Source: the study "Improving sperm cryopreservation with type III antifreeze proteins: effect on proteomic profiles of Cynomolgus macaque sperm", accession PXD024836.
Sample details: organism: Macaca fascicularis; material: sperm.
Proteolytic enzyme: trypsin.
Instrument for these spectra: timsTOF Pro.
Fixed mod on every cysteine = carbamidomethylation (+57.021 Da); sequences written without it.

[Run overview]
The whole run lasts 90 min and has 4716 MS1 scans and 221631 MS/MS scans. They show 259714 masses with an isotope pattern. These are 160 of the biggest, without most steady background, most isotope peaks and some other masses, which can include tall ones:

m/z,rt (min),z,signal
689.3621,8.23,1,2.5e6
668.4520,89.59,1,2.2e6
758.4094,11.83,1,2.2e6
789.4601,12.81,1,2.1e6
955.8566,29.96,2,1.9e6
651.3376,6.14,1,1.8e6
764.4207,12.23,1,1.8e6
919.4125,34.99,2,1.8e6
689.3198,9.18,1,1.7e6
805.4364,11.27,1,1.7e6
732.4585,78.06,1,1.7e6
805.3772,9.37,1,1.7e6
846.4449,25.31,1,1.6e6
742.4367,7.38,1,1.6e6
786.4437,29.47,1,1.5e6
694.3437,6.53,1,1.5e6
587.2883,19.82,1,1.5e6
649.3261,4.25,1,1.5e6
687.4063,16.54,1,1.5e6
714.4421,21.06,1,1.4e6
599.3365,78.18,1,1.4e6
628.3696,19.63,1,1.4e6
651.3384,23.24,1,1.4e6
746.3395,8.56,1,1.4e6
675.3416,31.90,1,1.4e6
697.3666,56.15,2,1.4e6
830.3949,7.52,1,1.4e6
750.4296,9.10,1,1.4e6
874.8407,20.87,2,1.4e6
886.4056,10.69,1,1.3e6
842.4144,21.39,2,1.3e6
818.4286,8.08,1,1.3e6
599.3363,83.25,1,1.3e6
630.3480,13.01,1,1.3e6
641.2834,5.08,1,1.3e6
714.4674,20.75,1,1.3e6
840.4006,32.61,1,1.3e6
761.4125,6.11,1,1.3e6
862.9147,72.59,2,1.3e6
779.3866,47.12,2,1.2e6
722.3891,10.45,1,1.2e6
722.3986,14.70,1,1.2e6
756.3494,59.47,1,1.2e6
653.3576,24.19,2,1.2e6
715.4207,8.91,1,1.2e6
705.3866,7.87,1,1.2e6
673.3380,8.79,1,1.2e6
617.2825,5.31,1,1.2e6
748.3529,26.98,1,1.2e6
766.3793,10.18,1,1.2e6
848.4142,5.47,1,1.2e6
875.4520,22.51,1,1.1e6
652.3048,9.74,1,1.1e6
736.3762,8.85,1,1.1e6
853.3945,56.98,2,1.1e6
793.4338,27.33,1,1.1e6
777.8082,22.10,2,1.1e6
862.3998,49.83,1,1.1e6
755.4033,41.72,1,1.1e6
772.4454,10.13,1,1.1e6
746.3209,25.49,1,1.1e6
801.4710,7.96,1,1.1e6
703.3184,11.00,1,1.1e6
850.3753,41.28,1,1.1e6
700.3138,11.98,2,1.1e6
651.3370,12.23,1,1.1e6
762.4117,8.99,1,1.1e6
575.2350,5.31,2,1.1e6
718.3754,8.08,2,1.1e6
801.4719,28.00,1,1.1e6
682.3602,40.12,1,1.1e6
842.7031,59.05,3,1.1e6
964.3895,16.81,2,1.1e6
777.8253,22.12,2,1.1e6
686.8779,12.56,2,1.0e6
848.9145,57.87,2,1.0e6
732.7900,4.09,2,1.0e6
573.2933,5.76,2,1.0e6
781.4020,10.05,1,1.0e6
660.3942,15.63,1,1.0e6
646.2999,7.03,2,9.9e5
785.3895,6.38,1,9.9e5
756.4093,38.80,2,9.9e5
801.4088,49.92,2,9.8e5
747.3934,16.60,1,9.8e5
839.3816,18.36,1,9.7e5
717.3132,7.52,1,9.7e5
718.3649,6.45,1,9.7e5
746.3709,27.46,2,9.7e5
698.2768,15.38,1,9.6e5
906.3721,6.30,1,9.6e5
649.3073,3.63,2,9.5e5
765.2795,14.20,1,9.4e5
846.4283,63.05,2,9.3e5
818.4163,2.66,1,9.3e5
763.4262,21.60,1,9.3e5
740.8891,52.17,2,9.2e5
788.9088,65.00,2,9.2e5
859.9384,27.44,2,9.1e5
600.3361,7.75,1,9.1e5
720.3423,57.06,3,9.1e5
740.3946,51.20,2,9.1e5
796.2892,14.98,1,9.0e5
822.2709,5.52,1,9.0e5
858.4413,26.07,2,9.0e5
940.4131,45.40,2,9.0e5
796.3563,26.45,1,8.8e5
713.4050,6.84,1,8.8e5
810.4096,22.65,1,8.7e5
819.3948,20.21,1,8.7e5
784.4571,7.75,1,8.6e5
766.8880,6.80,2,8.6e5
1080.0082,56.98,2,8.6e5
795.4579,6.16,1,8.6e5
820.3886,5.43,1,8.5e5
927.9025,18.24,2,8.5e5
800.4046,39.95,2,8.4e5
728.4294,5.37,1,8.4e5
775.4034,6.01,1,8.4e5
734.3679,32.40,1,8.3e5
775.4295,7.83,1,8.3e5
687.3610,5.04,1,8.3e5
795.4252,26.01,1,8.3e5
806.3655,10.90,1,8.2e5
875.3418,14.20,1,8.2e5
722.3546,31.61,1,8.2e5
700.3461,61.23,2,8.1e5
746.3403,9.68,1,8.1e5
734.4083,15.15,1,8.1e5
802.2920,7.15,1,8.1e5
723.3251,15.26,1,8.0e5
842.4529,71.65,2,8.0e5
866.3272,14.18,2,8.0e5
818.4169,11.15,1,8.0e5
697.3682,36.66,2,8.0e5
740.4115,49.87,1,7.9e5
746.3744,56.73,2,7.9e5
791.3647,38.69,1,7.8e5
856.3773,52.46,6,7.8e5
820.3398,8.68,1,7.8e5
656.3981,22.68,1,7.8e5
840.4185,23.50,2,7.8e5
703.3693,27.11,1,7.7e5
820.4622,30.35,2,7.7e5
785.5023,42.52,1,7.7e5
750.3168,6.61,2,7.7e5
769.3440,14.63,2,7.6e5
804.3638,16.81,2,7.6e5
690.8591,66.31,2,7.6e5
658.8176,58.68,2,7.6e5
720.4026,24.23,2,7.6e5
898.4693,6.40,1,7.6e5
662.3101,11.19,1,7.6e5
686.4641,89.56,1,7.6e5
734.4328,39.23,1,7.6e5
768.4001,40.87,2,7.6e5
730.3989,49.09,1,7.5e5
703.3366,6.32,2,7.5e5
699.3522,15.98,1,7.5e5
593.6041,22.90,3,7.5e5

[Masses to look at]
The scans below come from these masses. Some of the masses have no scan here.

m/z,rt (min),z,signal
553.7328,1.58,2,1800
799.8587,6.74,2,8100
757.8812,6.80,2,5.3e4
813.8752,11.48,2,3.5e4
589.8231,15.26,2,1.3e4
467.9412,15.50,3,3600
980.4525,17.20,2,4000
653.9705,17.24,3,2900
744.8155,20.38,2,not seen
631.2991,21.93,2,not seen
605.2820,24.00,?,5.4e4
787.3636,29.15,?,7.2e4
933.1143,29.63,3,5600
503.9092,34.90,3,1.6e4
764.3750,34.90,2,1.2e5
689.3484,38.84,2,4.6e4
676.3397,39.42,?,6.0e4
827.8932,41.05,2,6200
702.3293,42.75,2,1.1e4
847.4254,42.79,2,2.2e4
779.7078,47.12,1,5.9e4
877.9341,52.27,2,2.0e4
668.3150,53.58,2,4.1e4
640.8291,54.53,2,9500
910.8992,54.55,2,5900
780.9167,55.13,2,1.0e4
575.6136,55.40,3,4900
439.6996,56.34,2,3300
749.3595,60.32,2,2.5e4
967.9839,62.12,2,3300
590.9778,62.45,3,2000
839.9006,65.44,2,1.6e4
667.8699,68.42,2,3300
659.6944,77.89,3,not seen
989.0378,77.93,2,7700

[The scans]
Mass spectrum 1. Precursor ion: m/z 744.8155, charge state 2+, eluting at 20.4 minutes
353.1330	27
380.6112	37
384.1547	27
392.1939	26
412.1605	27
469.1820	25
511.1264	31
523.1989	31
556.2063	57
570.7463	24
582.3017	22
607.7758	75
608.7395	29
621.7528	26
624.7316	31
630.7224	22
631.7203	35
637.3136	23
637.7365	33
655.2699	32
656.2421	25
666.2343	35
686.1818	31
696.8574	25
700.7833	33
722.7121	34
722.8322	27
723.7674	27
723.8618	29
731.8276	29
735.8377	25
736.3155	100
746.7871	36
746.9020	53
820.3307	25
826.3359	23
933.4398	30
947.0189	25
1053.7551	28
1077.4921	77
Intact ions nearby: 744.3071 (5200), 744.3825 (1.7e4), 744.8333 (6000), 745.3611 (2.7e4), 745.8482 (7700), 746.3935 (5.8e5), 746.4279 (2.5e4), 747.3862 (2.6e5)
Ranked matches: {"[Gln->pyro-Glu]-QYHGSGGVAMDVER": "90%"}
Labelled peaks:
933.4398	y9
1077.4921	y11
607.7758	y12(2+)
412.1605	b3
469.1820	b4
556.2063	b5
735.8377	p-18(2+)
736.3155	p-17(2+)

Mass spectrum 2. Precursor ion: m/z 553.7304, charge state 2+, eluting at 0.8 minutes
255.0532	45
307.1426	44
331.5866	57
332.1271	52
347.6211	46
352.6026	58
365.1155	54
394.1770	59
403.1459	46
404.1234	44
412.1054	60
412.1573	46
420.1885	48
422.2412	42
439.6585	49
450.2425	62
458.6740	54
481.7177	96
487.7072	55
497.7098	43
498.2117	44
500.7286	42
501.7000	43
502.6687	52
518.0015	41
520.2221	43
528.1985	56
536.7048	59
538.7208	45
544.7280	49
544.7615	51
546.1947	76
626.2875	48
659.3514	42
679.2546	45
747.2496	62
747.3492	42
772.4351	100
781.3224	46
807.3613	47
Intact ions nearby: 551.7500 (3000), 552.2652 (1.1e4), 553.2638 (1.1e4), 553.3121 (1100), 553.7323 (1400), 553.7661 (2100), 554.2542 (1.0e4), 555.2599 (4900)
Ranked matches: {"NPNCQVSCK": "45%"}
Labelled peaks:
307.1426	y2
394.1770	y3
781.3224	y6
487.7072	y8-18(2+)
544.7280	p-18(2+)

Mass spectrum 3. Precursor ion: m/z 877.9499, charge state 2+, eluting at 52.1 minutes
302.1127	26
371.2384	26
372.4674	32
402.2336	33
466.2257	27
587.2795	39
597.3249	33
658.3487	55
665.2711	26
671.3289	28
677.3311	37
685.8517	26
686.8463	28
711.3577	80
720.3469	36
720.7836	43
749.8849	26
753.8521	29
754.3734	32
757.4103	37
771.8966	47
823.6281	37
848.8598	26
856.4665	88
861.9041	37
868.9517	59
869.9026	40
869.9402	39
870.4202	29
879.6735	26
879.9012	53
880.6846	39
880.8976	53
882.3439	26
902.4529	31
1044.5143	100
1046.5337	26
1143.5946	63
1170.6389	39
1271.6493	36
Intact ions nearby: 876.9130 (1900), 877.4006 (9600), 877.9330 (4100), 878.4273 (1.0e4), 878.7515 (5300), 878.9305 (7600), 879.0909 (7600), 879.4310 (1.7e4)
Ranked matches: {"GPLSEQVSEAVSEAVPR": "90%"}
Labelled peaks:
371.2384	y3
658.3487	y6
757.4103	y7
1044.5143	y10
1143.5946	y11
1271.6493	y12
711.3577	b7
466.2257	b5-18
868.9517	p-18(2+)

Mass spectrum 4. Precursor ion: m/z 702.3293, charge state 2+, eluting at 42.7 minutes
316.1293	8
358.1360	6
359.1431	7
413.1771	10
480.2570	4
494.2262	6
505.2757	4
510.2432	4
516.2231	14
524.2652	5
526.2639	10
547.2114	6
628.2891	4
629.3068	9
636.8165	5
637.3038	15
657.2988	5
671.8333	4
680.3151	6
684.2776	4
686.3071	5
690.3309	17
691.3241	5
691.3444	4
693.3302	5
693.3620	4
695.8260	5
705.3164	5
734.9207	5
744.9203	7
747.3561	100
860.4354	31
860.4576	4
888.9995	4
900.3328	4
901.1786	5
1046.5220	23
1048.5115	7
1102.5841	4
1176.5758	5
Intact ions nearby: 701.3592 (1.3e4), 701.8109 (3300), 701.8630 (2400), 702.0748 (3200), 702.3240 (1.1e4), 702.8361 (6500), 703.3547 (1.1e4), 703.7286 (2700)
Ranked matches: {"MPEWIGGESELR": "90%"}
Labelled peaks:
690.3309	y6
747.3561	y7
860.4576	y8
1046.5220	y9
636.8165	y11(2+)
358.1360	b3
657.2988	b5
628.2891	y11-17(2+)
629.3068	a5
693.3302	p-18(2+)
413.1771	internal-PEW
526.2639	internal-PEWI

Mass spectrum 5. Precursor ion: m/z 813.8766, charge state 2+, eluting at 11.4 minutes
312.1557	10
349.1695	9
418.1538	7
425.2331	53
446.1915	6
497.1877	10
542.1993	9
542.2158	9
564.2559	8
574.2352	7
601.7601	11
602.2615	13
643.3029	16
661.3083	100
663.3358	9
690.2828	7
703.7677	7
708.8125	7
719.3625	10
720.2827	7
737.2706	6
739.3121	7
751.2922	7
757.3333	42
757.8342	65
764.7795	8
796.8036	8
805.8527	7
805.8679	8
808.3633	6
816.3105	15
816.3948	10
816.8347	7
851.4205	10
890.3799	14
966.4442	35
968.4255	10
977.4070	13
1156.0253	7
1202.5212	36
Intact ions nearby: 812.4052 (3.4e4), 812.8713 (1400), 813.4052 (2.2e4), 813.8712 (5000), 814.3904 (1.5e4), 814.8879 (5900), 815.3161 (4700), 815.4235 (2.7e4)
Ranked matches: {"IPVDPQSNDPSQSDK": "99%"}
Labelled peaks:
349.1695	y3
564.2559	y5
661.3083	y6
890.3799	y8
977.4070	y9
1202.5212	y11
601.7601	y11(2+)
708.8125	y13(2+)
757.3333	y14(2+)
425.2331	b4
851.4205	b8
966.4442	b9
643.3029	y6-18
719.3625	b7-18
418.1538	internal-SQSD
542.2158	internal-PQSND
602.2615	y11(2+) 13C
757.8342	y14(2+) 13C

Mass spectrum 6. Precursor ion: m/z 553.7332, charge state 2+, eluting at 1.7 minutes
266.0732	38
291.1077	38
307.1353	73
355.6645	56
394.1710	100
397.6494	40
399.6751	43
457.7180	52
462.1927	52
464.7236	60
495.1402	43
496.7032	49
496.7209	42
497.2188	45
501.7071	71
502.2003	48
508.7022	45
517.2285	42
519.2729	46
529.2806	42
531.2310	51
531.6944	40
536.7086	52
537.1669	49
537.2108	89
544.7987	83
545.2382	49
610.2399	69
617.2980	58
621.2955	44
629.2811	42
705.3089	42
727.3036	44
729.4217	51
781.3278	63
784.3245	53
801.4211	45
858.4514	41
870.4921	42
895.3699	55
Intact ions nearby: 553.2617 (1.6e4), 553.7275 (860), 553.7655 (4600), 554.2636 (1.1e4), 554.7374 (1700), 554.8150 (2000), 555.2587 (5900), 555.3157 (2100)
Ranked matches: {"NPNCQVSCK": "90%"}
Labelled peaks:
307.1353	y2
394.1710	y3
621.2955	y5
781.3278	y6
895.3699	y7
496.7209	y8(2+)
497.2188	y8(2+) 13C

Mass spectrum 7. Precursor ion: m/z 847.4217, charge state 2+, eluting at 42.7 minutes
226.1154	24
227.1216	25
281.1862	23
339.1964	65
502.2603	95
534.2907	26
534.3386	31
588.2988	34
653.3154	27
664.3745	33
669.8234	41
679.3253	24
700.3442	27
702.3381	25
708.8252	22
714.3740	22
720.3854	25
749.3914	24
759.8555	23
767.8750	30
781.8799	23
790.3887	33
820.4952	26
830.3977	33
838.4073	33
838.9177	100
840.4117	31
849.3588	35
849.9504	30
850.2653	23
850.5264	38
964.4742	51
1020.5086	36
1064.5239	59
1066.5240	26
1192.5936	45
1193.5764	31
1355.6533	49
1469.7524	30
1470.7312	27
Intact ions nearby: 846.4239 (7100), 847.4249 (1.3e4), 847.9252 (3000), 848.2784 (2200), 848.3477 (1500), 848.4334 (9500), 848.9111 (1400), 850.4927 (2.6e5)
Ranked matches: {"PQLYQTDQGEVFLR": "80%"}
Labelled peaks:
534.3386	y4
720.3854	y6
1064.5239	y9
1192.5936	y10
1355.6533	y11
226.1154	b2
339.1964	b3
502.2603	b4
588.2988	y10-17(2+)
669.8234	y11-17(2+)
790.3887	y13-17(2+)
838.4073	p-18(2+)
838.9177	p-17(2+)

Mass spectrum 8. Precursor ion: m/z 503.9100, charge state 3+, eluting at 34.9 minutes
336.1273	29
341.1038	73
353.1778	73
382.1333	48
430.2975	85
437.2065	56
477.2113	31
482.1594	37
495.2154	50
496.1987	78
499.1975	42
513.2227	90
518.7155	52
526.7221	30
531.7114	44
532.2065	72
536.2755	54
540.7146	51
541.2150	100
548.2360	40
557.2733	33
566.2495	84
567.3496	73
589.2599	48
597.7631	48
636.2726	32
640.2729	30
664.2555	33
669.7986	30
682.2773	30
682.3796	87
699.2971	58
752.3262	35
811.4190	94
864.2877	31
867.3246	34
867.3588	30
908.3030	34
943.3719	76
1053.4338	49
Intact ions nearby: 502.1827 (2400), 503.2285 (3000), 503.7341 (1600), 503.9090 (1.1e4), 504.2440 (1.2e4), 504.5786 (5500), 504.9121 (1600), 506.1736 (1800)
Ranked matches: {"SLT[Dehydrated]NDWEDHLAVK": "15%", "SLTND[Dehydrated]WEDHLAVK": "10%", "S[Dehydrated]LTNDWEDHLAVK": "10%"}
Localization is not certain.
Labelled peaks for the leading candidate:
430.2975	y4
567.3496	y5
682.3796	y6
811.4190	y7
437.2065	y11(3+)
513.2227	b5
699.2971	b6
943.3719	b8
540.7146	b9(2+)
495.2154	b5-18
496.1987	b5-17
682.2773	b6-17
531.7114	b9-18(2+)
532.2065	b9-17(2+)
382.1333	internal-EDH

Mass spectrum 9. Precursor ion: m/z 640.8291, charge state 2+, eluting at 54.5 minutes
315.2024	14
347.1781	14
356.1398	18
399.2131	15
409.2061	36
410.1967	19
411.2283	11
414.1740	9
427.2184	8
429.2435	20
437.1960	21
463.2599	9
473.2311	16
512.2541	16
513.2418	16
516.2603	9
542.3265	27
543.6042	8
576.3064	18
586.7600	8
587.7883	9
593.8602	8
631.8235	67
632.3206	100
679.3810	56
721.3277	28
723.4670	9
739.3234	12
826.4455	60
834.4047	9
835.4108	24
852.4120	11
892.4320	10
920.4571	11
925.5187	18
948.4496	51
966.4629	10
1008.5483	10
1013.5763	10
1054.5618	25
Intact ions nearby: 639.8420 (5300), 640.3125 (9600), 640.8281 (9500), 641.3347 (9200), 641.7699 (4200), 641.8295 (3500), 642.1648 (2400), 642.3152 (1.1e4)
Ranked matches: {"EPEVFHLNPAK": "99%"}
Labelled peaks:
315.2024	y3
429.2435	y4
542.3265	y5
679.3810	y6
826.4455	y7
925.5187	y8
463.2599	y8(2+)
1054.5618	y9
576.3064	y10(2+)
356.1398	b3
739.3234	b6
852.4120	b7
966.4629	b8
411.2283	y4-18
437.1960	b4-18
721.3277	b6-18
834.4047	b7-18
948.4496	b8-18
631.8235	p-18(2+)
632.3206	p-17(2+)
512.2541	internal-FHLN
513.2418	internal-EVFH

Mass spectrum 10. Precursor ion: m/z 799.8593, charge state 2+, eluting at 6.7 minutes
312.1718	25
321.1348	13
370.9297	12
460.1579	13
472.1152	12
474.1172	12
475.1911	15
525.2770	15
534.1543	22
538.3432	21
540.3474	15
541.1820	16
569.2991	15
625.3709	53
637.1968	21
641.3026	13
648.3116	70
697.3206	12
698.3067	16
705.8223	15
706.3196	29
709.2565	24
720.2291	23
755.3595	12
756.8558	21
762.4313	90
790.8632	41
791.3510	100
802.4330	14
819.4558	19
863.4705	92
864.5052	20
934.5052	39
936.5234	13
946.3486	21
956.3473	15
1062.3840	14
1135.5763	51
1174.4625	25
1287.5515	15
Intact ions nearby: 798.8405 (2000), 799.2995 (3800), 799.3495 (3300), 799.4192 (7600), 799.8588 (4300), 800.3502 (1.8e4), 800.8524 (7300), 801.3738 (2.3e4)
Ranked matches: {"STDCSNATHSLLHR": "99%"}
Labelled peaks:
312.1718	y2
538.3432	y4
625.3709	y5
762.4313	y6
863.4705	y7
934.5052	y8
1135.5763	y10
648.3116	y11(2+)
705.8223	y12(2+)
1174.4625	b11
1287.5515	b12
697.3206	y12-17(2+)
956.3473	b9-18
790.8632	p-18(2+)
791.3510	p-17(2+)

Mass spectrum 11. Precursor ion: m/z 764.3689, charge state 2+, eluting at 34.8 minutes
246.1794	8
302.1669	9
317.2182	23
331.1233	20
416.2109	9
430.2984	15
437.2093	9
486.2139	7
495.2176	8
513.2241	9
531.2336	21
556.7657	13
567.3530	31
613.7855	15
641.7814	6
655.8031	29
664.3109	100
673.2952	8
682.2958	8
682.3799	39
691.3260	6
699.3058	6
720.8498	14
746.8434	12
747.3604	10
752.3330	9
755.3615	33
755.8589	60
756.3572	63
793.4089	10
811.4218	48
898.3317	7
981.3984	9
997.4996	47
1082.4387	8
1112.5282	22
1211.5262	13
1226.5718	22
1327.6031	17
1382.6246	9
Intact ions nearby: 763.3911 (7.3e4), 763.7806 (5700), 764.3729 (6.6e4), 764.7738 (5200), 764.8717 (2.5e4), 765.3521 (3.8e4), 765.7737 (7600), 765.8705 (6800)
Ranked matches: {"SLTNDWEDHLAVK": "99%"}
Labelled peaks:
246.1794	y2
317.2182	y3
430.2984	y4
567.3530	y5
682.3799	y6
811.4218	y7
997.4996	y8
1112.5282	y9
556.7657	y9(2+)
1226.5718	y10
613.7855	y10(2+)
1327.6031	y11
664.3109	y11(2+)
720.8498	y12(2+)
302.1669	b3
416.2109	b4
531.2336	b5
1211.5262	b10
641.7814	b11(2+)
691.3260	b12(2+)
793.4089	y7-18
655.8031	y11-17(2+)
513.2241	b5-18
699.3058	b6-18
755.3615	p-18(2+)
755.8589	p-17(2+)
331.1233	internal-TND
437.2093	internal-DHLA
495.2176	internal-EDHL
756.3572	p-17(2+) 13C

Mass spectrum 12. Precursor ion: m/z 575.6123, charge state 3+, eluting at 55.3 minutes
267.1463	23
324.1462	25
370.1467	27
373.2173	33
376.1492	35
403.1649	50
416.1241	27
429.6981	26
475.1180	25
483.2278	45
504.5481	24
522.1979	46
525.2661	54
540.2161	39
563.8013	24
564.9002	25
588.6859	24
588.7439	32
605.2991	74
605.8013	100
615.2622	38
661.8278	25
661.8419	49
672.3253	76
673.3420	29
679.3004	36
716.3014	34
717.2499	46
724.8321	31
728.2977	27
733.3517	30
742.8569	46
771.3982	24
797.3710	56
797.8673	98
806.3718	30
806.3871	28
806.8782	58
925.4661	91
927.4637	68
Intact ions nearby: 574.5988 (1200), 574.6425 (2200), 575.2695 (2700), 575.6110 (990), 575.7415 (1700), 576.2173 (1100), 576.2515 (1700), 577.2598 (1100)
Ranked matches: {"LECIHFGPVFFGSSK": "99%"}
Labelled peaks:
525.2661	y5
672.3253	y6
771.3982	y7
925.4661	y9
605.2991	y11(2+)
661.8419	y12(2+)
806.3871	y14(2+)
403.1649	b3
733.3517	y13-17(2+)
797.3710	y14-18(2+)
797.8673	y14-17(2+)
540.2161	internal-ECIH
605.8013	y11(2+) 13C

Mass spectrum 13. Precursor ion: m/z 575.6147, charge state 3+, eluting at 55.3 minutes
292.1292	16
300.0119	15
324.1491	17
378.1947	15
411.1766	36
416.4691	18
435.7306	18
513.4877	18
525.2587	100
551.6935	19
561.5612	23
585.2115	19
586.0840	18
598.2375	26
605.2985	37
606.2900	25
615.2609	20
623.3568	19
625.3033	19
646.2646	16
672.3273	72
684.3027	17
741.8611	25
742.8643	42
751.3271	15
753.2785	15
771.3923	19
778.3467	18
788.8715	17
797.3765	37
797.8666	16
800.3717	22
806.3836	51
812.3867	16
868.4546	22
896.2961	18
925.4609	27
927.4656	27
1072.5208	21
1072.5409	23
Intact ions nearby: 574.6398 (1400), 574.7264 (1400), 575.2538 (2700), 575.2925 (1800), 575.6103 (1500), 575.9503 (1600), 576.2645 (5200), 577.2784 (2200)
The same precursor as scan 12 and at about the same time. Recurring here: scan 12's y5, y6, y7, y9, y11(2+) and y14(2+).
Ranked matches: {"LECIHFGPVFFGSSK": "99%"}
Labelled peaks:
378.1947	y4
525.2587	y5
672.3273	y6
771.3923	y7
868.4546	y8
925.4609	y9
1072.5409	y10
605.2985	y11(2+)
741.8611	y13(2+)
806.3836	y14(2+)
800.3717	b6
797.3765	y14-18(2+)
797.8666	y14-17(2+)
411.1766	internal-CIH

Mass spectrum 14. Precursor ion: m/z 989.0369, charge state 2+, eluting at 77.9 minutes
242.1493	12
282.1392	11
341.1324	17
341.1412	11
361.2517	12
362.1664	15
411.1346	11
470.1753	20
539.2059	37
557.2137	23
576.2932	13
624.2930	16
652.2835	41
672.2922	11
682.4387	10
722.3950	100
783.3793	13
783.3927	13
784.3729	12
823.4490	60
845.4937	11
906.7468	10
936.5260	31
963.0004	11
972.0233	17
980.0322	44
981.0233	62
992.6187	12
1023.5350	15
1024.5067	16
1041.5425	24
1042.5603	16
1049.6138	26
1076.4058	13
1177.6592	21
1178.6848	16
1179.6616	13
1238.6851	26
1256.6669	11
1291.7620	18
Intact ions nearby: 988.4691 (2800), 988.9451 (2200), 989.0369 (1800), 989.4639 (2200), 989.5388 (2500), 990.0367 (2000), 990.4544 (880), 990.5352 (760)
Ranked matches: {"QQTESLLQLLTPTYITK": "90%"}
Labelled peaks:
722.3950	y6
823.4490	y7
936.5260	y8
1049.6138	y9
1177.6592	y10
1041.5425	b9
341.1412	b3-17
470.1753	b4-17
557.2137	b5-17
783.3927	b7-17
1023.5350	b9-18
1024.5067	b9-17
980.0322	p-18(2+)
362.1664	internal-PTY
576.2932	internal-PTYIT

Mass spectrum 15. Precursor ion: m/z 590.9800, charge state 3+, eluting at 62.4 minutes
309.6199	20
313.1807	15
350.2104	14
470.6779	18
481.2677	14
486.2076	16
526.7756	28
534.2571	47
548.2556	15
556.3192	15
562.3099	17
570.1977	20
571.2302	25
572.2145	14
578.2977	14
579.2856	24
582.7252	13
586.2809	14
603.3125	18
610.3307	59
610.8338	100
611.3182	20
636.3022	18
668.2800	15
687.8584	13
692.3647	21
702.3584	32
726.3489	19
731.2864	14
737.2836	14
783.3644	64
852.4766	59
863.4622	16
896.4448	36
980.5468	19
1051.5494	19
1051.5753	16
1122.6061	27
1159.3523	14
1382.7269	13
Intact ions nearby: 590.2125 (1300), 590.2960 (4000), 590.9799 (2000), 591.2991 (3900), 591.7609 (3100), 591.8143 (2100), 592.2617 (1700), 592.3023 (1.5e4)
Ranked matches: {"QFLYPAAQLQHLWR": "90%"}
Labelled peaks:
852.4766	y6
980.5468	y7
1051.5753	y8
1122.6061	y9
610.3307	y10(2+)
1382.7269	y11
702.3584	b6-18

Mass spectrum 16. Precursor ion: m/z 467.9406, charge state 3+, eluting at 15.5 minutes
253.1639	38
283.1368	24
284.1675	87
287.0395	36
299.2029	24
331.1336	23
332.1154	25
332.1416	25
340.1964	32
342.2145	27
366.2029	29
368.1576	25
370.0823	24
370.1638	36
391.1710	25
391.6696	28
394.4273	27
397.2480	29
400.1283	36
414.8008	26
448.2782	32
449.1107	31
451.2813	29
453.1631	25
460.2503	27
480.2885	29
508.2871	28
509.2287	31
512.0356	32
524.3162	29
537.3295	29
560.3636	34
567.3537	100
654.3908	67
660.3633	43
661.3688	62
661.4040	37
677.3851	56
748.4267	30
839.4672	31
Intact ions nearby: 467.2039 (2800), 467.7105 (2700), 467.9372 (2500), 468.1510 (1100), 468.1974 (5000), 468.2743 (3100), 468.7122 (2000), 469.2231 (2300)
Ranked matches: {"[Glu->pyro-Glu]-ELLKPNASVALHK": "50%"}
Labelled peaks:
284.1675	y2
397.2480	y3
567.3537	y5
654.3908	y6
839.4672	y8
677.3851	b6
748.4267	b7
460.2503	y9-17(2+)
448.2782	b4-18
660.3633	b6-17
366.2029	b7-17(2+)
283.1368	internal-PNA
340.1964	internal-KPN

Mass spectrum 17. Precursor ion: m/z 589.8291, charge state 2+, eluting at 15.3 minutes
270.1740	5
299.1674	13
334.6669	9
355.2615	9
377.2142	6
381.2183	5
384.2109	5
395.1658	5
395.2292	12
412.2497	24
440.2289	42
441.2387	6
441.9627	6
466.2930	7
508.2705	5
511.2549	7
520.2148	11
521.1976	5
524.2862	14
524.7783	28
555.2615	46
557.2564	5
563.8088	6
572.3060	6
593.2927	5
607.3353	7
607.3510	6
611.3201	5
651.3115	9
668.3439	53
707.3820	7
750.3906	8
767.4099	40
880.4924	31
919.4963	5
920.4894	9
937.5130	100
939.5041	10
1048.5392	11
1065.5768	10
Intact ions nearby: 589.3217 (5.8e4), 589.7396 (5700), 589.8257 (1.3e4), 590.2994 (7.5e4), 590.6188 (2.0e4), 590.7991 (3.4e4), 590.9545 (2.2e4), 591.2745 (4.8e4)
Ranked matches: {"IQGLVLDHGAR": "99%"}
Labelled peaks:
440.2289	y4
555.2615	y5
668.3439	y6
767.4099	y7
384.2109	y7(2+)
880.4924	y8
937.5130	y9
1065.5768	y10
299.1674	b3
412.2497	b4
651.3115	y6-17
750.3906	y7-17
919.4963	y9-18
920.4894	y9-17
1048.5392	y10-17
524.2862	y10-18(2+)
524.7783	y10-17(2+)
395.2292	b4-17

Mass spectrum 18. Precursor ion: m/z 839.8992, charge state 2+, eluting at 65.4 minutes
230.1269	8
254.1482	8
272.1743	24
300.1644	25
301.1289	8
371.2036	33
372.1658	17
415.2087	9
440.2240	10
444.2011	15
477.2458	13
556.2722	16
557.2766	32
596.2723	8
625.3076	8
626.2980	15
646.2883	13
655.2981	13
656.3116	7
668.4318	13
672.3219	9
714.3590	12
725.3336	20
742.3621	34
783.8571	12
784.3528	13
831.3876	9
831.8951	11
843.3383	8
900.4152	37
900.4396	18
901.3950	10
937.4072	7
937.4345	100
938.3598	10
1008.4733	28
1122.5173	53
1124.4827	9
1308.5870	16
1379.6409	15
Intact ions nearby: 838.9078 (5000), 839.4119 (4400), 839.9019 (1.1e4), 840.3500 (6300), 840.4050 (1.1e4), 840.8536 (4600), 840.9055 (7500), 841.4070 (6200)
Ranked matches: {"LWAWNAPSEFCLGK": "90%"}
Labelled peaks:
477.2458	y4
937.4345	y8
1008.4733	y9
1122.5173	y10
1308.5870	y11
1379.6409	y12
300.1644	b2
371.2036	b3
557.2766	b4
742.3621	b6
646.2883	y11-17(2+)
725.3336	b6-17
272.1743	a2
831.3876	p-17(2+)
301.1289	internal-WN
372.1658	internal-AWN
444.2011	internal-WAW
831.8951	p-17(2+) 13C

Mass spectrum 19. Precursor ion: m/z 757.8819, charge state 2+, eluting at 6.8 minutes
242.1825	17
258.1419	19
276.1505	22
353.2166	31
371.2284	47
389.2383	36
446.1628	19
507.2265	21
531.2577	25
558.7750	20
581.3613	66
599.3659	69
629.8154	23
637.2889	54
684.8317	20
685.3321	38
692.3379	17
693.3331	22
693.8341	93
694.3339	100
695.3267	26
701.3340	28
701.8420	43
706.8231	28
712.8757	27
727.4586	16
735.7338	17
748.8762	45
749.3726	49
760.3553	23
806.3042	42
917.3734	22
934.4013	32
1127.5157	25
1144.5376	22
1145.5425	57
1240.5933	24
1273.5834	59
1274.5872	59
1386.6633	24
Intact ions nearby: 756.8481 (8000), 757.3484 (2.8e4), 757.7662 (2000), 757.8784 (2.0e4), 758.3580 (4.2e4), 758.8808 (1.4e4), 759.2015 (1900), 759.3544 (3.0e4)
Ranked matches: unknown

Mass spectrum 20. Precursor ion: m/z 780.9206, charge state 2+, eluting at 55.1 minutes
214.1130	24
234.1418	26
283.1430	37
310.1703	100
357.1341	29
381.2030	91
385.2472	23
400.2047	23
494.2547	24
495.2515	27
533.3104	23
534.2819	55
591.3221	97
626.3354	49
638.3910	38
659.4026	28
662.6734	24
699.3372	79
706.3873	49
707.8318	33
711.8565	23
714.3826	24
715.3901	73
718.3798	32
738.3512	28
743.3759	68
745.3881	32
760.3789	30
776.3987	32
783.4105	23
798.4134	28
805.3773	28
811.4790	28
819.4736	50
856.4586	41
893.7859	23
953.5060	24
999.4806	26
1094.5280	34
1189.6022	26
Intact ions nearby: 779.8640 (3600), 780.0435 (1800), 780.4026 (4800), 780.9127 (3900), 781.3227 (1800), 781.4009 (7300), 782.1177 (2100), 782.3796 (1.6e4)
Ranked matches: {"FLNRPDLPNLAYK": "55%"}
Labelled peaks:
310.1703	y2
381.2030	y3
743.3759	b6
856.4586	b7
953.5060	b8
534.2819	b9(2+)
626.3354	b11(2+)

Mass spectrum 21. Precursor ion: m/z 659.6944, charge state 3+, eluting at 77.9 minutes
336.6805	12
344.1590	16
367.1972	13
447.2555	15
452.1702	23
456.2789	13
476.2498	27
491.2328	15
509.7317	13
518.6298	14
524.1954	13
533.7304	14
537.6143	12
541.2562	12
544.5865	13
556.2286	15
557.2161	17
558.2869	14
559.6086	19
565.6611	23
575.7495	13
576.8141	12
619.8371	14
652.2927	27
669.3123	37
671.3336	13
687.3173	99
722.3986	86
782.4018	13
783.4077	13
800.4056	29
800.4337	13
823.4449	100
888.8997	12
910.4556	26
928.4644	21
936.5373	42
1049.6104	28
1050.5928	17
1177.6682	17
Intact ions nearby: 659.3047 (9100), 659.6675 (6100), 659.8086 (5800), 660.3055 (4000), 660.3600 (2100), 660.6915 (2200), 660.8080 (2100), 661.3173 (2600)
Same neutral mass as scan 14, in a different charge state and at about the same time. The peaks in common include that scan's y6, y7, y9 and y10.
Ranked matches: {"QQTESLLQLLTPTYITK": "90%"}
Labelled peaks:
722.3986	y6
823.4449	y7
1049.6104	y9
1177.6682	y10
687.3173	b6
800.4056	b7
928.4644	b8
556.2286	b5-18
557.2161	b5-17
669.3123	b6-18
782.4018	b7-18
910.4556	b8-18
456.2789	internal-QLLT

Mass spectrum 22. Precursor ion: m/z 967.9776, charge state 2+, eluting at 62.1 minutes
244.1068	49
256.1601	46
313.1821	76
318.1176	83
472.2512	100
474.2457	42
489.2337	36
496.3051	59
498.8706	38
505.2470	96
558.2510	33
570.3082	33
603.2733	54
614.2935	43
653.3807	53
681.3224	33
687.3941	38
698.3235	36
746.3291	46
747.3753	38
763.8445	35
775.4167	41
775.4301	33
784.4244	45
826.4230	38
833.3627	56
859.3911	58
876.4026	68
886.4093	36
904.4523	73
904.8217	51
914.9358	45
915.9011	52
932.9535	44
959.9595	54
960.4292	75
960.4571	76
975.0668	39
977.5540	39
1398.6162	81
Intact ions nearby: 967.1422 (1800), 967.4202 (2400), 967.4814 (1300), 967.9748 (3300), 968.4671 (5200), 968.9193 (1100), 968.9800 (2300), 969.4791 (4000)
Ranked matches: no confident match

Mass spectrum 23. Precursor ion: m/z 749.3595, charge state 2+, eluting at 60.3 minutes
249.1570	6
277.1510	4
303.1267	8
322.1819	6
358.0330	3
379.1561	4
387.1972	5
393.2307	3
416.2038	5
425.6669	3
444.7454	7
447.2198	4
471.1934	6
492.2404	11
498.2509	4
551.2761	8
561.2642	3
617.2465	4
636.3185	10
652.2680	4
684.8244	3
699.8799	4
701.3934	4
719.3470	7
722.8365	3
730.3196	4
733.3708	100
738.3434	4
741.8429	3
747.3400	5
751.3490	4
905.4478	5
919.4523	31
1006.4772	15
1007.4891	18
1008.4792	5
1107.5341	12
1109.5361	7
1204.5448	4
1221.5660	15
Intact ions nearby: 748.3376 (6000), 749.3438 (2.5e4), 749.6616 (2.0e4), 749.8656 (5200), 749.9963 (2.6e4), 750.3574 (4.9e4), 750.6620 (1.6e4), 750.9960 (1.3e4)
Ranked matches: {"LYNTSWPWQFR": "99%"}
Labelled peaks:
322.1819	y2
636.3185	y4
733.3708	y5
919.4523	y6
1006.4772	y7
1107.5341	y8
1221.5660	y9
277.1510	b2
492.2404	b4
1204.5448	y9-17
561.2642	b5-18
747.3400	b6-18
249.1570	a2
303.1267	internal-NTS
379.1561	internal-YNT
1007.4891	y7 13C

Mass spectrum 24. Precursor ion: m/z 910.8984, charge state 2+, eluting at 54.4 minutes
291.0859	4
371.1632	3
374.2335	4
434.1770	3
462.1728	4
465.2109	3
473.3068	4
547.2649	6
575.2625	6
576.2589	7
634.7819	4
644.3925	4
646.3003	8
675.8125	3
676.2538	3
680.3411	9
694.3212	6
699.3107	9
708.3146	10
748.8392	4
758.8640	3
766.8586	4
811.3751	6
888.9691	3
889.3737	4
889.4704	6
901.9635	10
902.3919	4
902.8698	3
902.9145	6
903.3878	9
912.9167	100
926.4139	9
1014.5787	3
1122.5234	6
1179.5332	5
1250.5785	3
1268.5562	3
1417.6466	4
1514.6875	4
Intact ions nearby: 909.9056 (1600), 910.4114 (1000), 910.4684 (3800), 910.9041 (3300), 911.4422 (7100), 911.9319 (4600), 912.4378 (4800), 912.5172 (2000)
Ranked matches: {"GPQLFHMDPSGTFVQC": "75%"}
Labelled peaks:
680.3411	b6
811.3751	b7
926.4139	b8
1268.5562	b12
634.7819	b12(2+)
708.3146	b13(2+)
1514.6875	b14
699.3107	b13-18(2+)
748.8392	b14-18(2+)

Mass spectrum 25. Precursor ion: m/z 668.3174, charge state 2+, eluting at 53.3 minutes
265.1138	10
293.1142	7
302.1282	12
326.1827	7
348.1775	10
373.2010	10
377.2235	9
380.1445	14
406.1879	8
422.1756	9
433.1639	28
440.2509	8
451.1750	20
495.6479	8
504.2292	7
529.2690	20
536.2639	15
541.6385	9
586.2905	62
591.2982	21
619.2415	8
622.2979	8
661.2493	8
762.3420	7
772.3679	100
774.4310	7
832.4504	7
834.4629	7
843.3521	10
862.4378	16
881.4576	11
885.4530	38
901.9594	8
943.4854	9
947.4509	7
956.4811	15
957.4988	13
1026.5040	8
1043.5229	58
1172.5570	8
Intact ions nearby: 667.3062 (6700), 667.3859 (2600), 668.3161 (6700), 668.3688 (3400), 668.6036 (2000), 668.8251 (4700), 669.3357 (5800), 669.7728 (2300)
Ranked matches: {"YESAIWGPLHY": "99%"}
Labelled peaks:
529.2690	y4
586.2905	y5
772.3679	y6
885.4530	y7
956.4811	y8
1043.5229	y9
1172.5570	y10
293.1142	b2
380.1445	b3
451.1750	b4
433.1639	b4-18
265.1138	a2

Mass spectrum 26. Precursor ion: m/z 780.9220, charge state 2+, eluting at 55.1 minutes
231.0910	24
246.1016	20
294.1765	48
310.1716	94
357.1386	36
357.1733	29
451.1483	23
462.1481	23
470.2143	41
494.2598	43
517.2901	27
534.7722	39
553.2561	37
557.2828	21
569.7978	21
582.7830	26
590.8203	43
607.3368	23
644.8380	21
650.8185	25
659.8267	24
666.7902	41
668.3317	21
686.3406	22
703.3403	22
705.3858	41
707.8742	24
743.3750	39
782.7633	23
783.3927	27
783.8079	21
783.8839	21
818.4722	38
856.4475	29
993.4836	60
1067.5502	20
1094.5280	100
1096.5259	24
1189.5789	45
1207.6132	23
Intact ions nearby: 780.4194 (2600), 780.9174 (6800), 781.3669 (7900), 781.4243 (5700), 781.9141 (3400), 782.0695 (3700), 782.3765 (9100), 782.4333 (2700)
Ranked matches: {"FLNRPDLPNLAYK": "99%"}
Labelled peaks:
310.1716	y2
705.3858	y6
818.4722	y7
743.3750	b6
1067.5502	b9
590.8203	b10(2+)
707.8742	b12(2+)

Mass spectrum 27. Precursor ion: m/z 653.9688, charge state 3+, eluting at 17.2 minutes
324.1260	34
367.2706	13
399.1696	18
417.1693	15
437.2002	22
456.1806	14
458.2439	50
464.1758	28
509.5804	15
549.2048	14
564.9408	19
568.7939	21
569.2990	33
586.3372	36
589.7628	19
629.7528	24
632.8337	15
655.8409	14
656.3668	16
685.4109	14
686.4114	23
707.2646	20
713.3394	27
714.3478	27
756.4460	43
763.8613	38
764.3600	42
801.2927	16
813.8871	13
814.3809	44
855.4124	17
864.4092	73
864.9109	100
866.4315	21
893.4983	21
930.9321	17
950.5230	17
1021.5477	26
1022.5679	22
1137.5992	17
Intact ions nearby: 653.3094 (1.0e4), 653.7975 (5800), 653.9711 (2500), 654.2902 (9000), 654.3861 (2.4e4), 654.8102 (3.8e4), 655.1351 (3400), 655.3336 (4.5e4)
Ranked matches: {"TMTTTCQDAGHAVKPWR": "99%"}
Labelled peaks:
458.2439	y3
586.3372	y4
685.4109	y5
756.4460	y6
893.4983	y7
950.5230	y8
1021.5477	y9
568.7939	y10(2+)
632.8337	y11(2+)
813.8871	y14(2+)
864.4092	y15(2+)
855.4124	y15-18(2+)
417.1693	b4-18
629.7528	b12-17(2+)
464.1758	internal-TTTC
864.9109	y15(2+) 13C

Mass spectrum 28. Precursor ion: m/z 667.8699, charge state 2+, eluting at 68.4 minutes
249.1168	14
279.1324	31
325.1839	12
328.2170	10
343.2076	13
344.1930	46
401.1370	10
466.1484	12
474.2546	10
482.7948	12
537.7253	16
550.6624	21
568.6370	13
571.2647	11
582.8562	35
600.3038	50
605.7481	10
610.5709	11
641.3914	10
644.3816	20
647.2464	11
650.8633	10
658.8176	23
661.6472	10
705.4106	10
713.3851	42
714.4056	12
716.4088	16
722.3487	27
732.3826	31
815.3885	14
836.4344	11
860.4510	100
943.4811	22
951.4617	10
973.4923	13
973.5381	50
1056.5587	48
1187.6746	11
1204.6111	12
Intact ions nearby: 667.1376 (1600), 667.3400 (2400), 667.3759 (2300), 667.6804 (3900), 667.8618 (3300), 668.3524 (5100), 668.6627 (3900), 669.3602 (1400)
Ranked matches: {"FTLLFLQEAPR": "99%"}
Labelled peaks:
343.2076	y3
600.3038	y5
713.3851	y6
860.4510	y7
973.5381	y8
1187.6746	y10
249.1168	b2
344.1930	b3-18

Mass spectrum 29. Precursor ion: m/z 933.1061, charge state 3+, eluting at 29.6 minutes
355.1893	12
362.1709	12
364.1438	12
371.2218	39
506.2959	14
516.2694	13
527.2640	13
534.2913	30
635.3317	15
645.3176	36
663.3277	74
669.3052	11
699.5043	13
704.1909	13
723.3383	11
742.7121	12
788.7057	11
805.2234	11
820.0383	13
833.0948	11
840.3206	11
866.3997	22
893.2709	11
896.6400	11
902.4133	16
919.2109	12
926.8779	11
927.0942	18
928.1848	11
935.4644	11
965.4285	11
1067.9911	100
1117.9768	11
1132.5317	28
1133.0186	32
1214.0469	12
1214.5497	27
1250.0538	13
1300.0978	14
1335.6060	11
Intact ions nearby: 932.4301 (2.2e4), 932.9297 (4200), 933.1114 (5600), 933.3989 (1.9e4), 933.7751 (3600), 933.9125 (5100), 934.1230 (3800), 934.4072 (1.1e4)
Ranked matches: {"ISVAYEPVDQTTGTPTATSTSYSQHR": "60%"}
Labelled peaks:
527.2640	y4
965.4285	y8
1335.6060	y12
1067.9911	y20(2+)
1132.5317	y21(2+)
1214.0469	y22(2+)
866.3997	y24(3+)
371.2218	b4
534.2913	b5
663.3277	b6
516.2694	b5-18
645.3176	b6-18
635.3317	a6
927.0942	p-18(3+)
364.1438	internal-AYE
1214.5497	y22(2+) 13C

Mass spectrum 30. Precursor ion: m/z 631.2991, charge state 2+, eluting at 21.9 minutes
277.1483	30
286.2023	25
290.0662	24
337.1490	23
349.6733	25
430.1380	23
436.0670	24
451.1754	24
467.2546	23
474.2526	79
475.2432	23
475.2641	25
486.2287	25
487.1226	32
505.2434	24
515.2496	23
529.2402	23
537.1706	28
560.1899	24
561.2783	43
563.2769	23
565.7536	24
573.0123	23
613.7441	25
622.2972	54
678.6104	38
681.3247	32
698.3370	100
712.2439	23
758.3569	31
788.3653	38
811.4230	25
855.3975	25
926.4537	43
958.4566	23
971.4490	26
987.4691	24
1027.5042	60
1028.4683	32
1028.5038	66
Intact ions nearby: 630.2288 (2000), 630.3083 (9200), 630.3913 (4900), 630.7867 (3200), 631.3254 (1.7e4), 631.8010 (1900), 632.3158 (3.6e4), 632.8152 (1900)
Ranked matches: {"SFTDLHSPTEK": "99%"}
Labelled peaks:
474.2526	y4
561.2783	y5
698.3370	y6
349.6733	y6(2+)
811.4230	y7
926.4537	y8
1027.5042	y9
451.1754	b4
788.3653	b7
681.3247	y6-17
505.2434	y9-18(2+)
622.2972	p-18(2+)
1028.5038	y9 13C

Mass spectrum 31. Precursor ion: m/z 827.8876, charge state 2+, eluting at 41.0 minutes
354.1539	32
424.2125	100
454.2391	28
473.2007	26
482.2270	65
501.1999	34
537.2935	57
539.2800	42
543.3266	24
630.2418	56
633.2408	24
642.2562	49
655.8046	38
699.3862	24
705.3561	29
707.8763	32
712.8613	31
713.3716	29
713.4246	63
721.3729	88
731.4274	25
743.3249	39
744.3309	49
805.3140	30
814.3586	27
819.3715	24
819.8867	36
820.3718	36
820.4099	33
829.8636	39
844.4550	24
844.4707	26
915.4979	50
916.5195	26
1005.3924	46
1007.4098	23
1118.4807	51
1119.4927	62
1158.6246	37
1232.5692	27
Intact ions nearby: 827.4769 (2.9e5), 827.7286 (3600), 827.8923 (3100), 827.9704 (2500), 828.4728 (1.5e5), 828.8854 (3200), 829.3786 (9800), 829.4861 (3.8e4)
Ranked matches: {"TGSVHCYEAILYNK": "99%"}
Labelled peaks:
424.2125	y3
537.2935	y4
655.8046	y10(2+)
482.2270	b5
642.2562	b6
805.3140	b7
1005.3924	b9
1118.4807	b10
819.3715	p-17(2+)
1119.4927	b10 13C

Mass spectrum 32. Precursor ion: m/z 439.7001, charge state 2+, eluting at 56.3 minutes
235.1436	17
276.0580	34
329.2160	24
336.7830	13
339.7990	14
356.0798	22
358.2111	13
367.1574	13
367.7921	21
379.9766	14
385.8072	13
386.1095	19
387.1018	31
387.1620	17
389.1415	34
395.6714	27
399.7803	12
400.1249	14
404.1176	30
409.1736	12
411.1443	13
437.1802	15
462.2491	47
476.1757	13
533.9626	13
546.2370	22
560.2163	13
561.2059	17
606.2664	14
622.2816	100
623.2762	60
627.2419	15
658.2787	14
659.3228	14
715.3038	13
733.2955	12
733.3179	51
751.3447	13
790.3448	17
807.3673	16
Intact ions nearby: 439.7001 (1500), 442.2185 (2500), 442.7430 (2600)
Ranked matches: {"AGQCDLSK": "65%"}
Labelled peaks:
462.2491	y4
622.2816	y5
807.3673	y7
329.2160	y3-18
733.3179	y6-17
367.1574	y6-17(2+)
790.3448	y7-17
395.6714	y7-17(2+)
400.1249	b4-17

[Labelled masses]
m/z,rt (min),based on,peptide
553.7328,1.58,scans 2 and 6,NPNCQVSCK
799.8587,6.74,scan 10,STDCSNATHSLLHR
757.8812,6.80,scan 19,unlabelled
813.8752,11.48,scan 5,IPVDPQSNDPSQSDK
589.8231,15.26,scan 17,IQGLVLDHGAR
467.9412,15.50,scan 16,[Glu->pyro-Glu]-ELLKPNASVALHK (uncertain)
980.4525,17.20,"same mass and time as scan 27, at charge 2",TMTTTCQDAGHAVKPWR
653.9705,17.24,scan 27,TMTTTCQDAGHAVKPWR
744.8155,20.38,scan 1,[Gln->pyro-Glu]-QYHGSGGVAMDVER
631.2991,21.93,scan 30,SFTDLHSPTEK
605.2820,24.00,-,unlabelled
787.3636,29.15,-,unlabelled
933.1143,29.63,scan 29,ISVAYEPVDQTTGTPTATSTSYSQHR (uncertain)
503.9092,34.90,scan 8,SLT[Dehydrated]NDWEDHLAVK (only a guess)
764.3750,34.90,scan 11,SLTNDWEDHLAVK
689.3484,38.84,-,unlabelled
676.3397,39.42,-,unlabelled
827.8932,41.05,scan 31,TGSVHCYEAILYNK
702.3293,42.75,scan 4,MPEWIGGESELR
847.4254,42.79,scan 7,PQLYQTDQGEVFLR (uncertain)
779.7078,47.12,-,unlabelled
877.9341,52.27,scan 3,GPLSEQVSEAVSEAVPR
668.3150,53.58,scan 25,YESAIWGPLHY
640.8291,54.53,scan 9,EPEVFHLNPAK
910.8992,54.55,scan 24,GPQLFHMDPSGTFVQC (uncertain)
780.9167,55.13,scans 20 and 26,FLNRPDLPNLAYK
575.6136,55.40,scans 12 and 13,LECIHFGPVFFGSSK
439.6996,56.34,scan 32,AGQCDLSK (uncertain)
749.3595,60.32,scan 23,LYNTSWPWQFR
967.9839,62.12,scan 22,unlabelled
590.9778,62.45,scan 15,QFLYPAAQLQHLWR
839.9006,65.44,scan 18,LWAWNAPSEFCLGK
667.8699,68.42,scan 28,FTLLFLQEAPR
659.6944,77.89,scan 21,QQTESLLQLLTPTYITK
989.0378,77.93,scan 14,QQTESLLQLLTPTYITK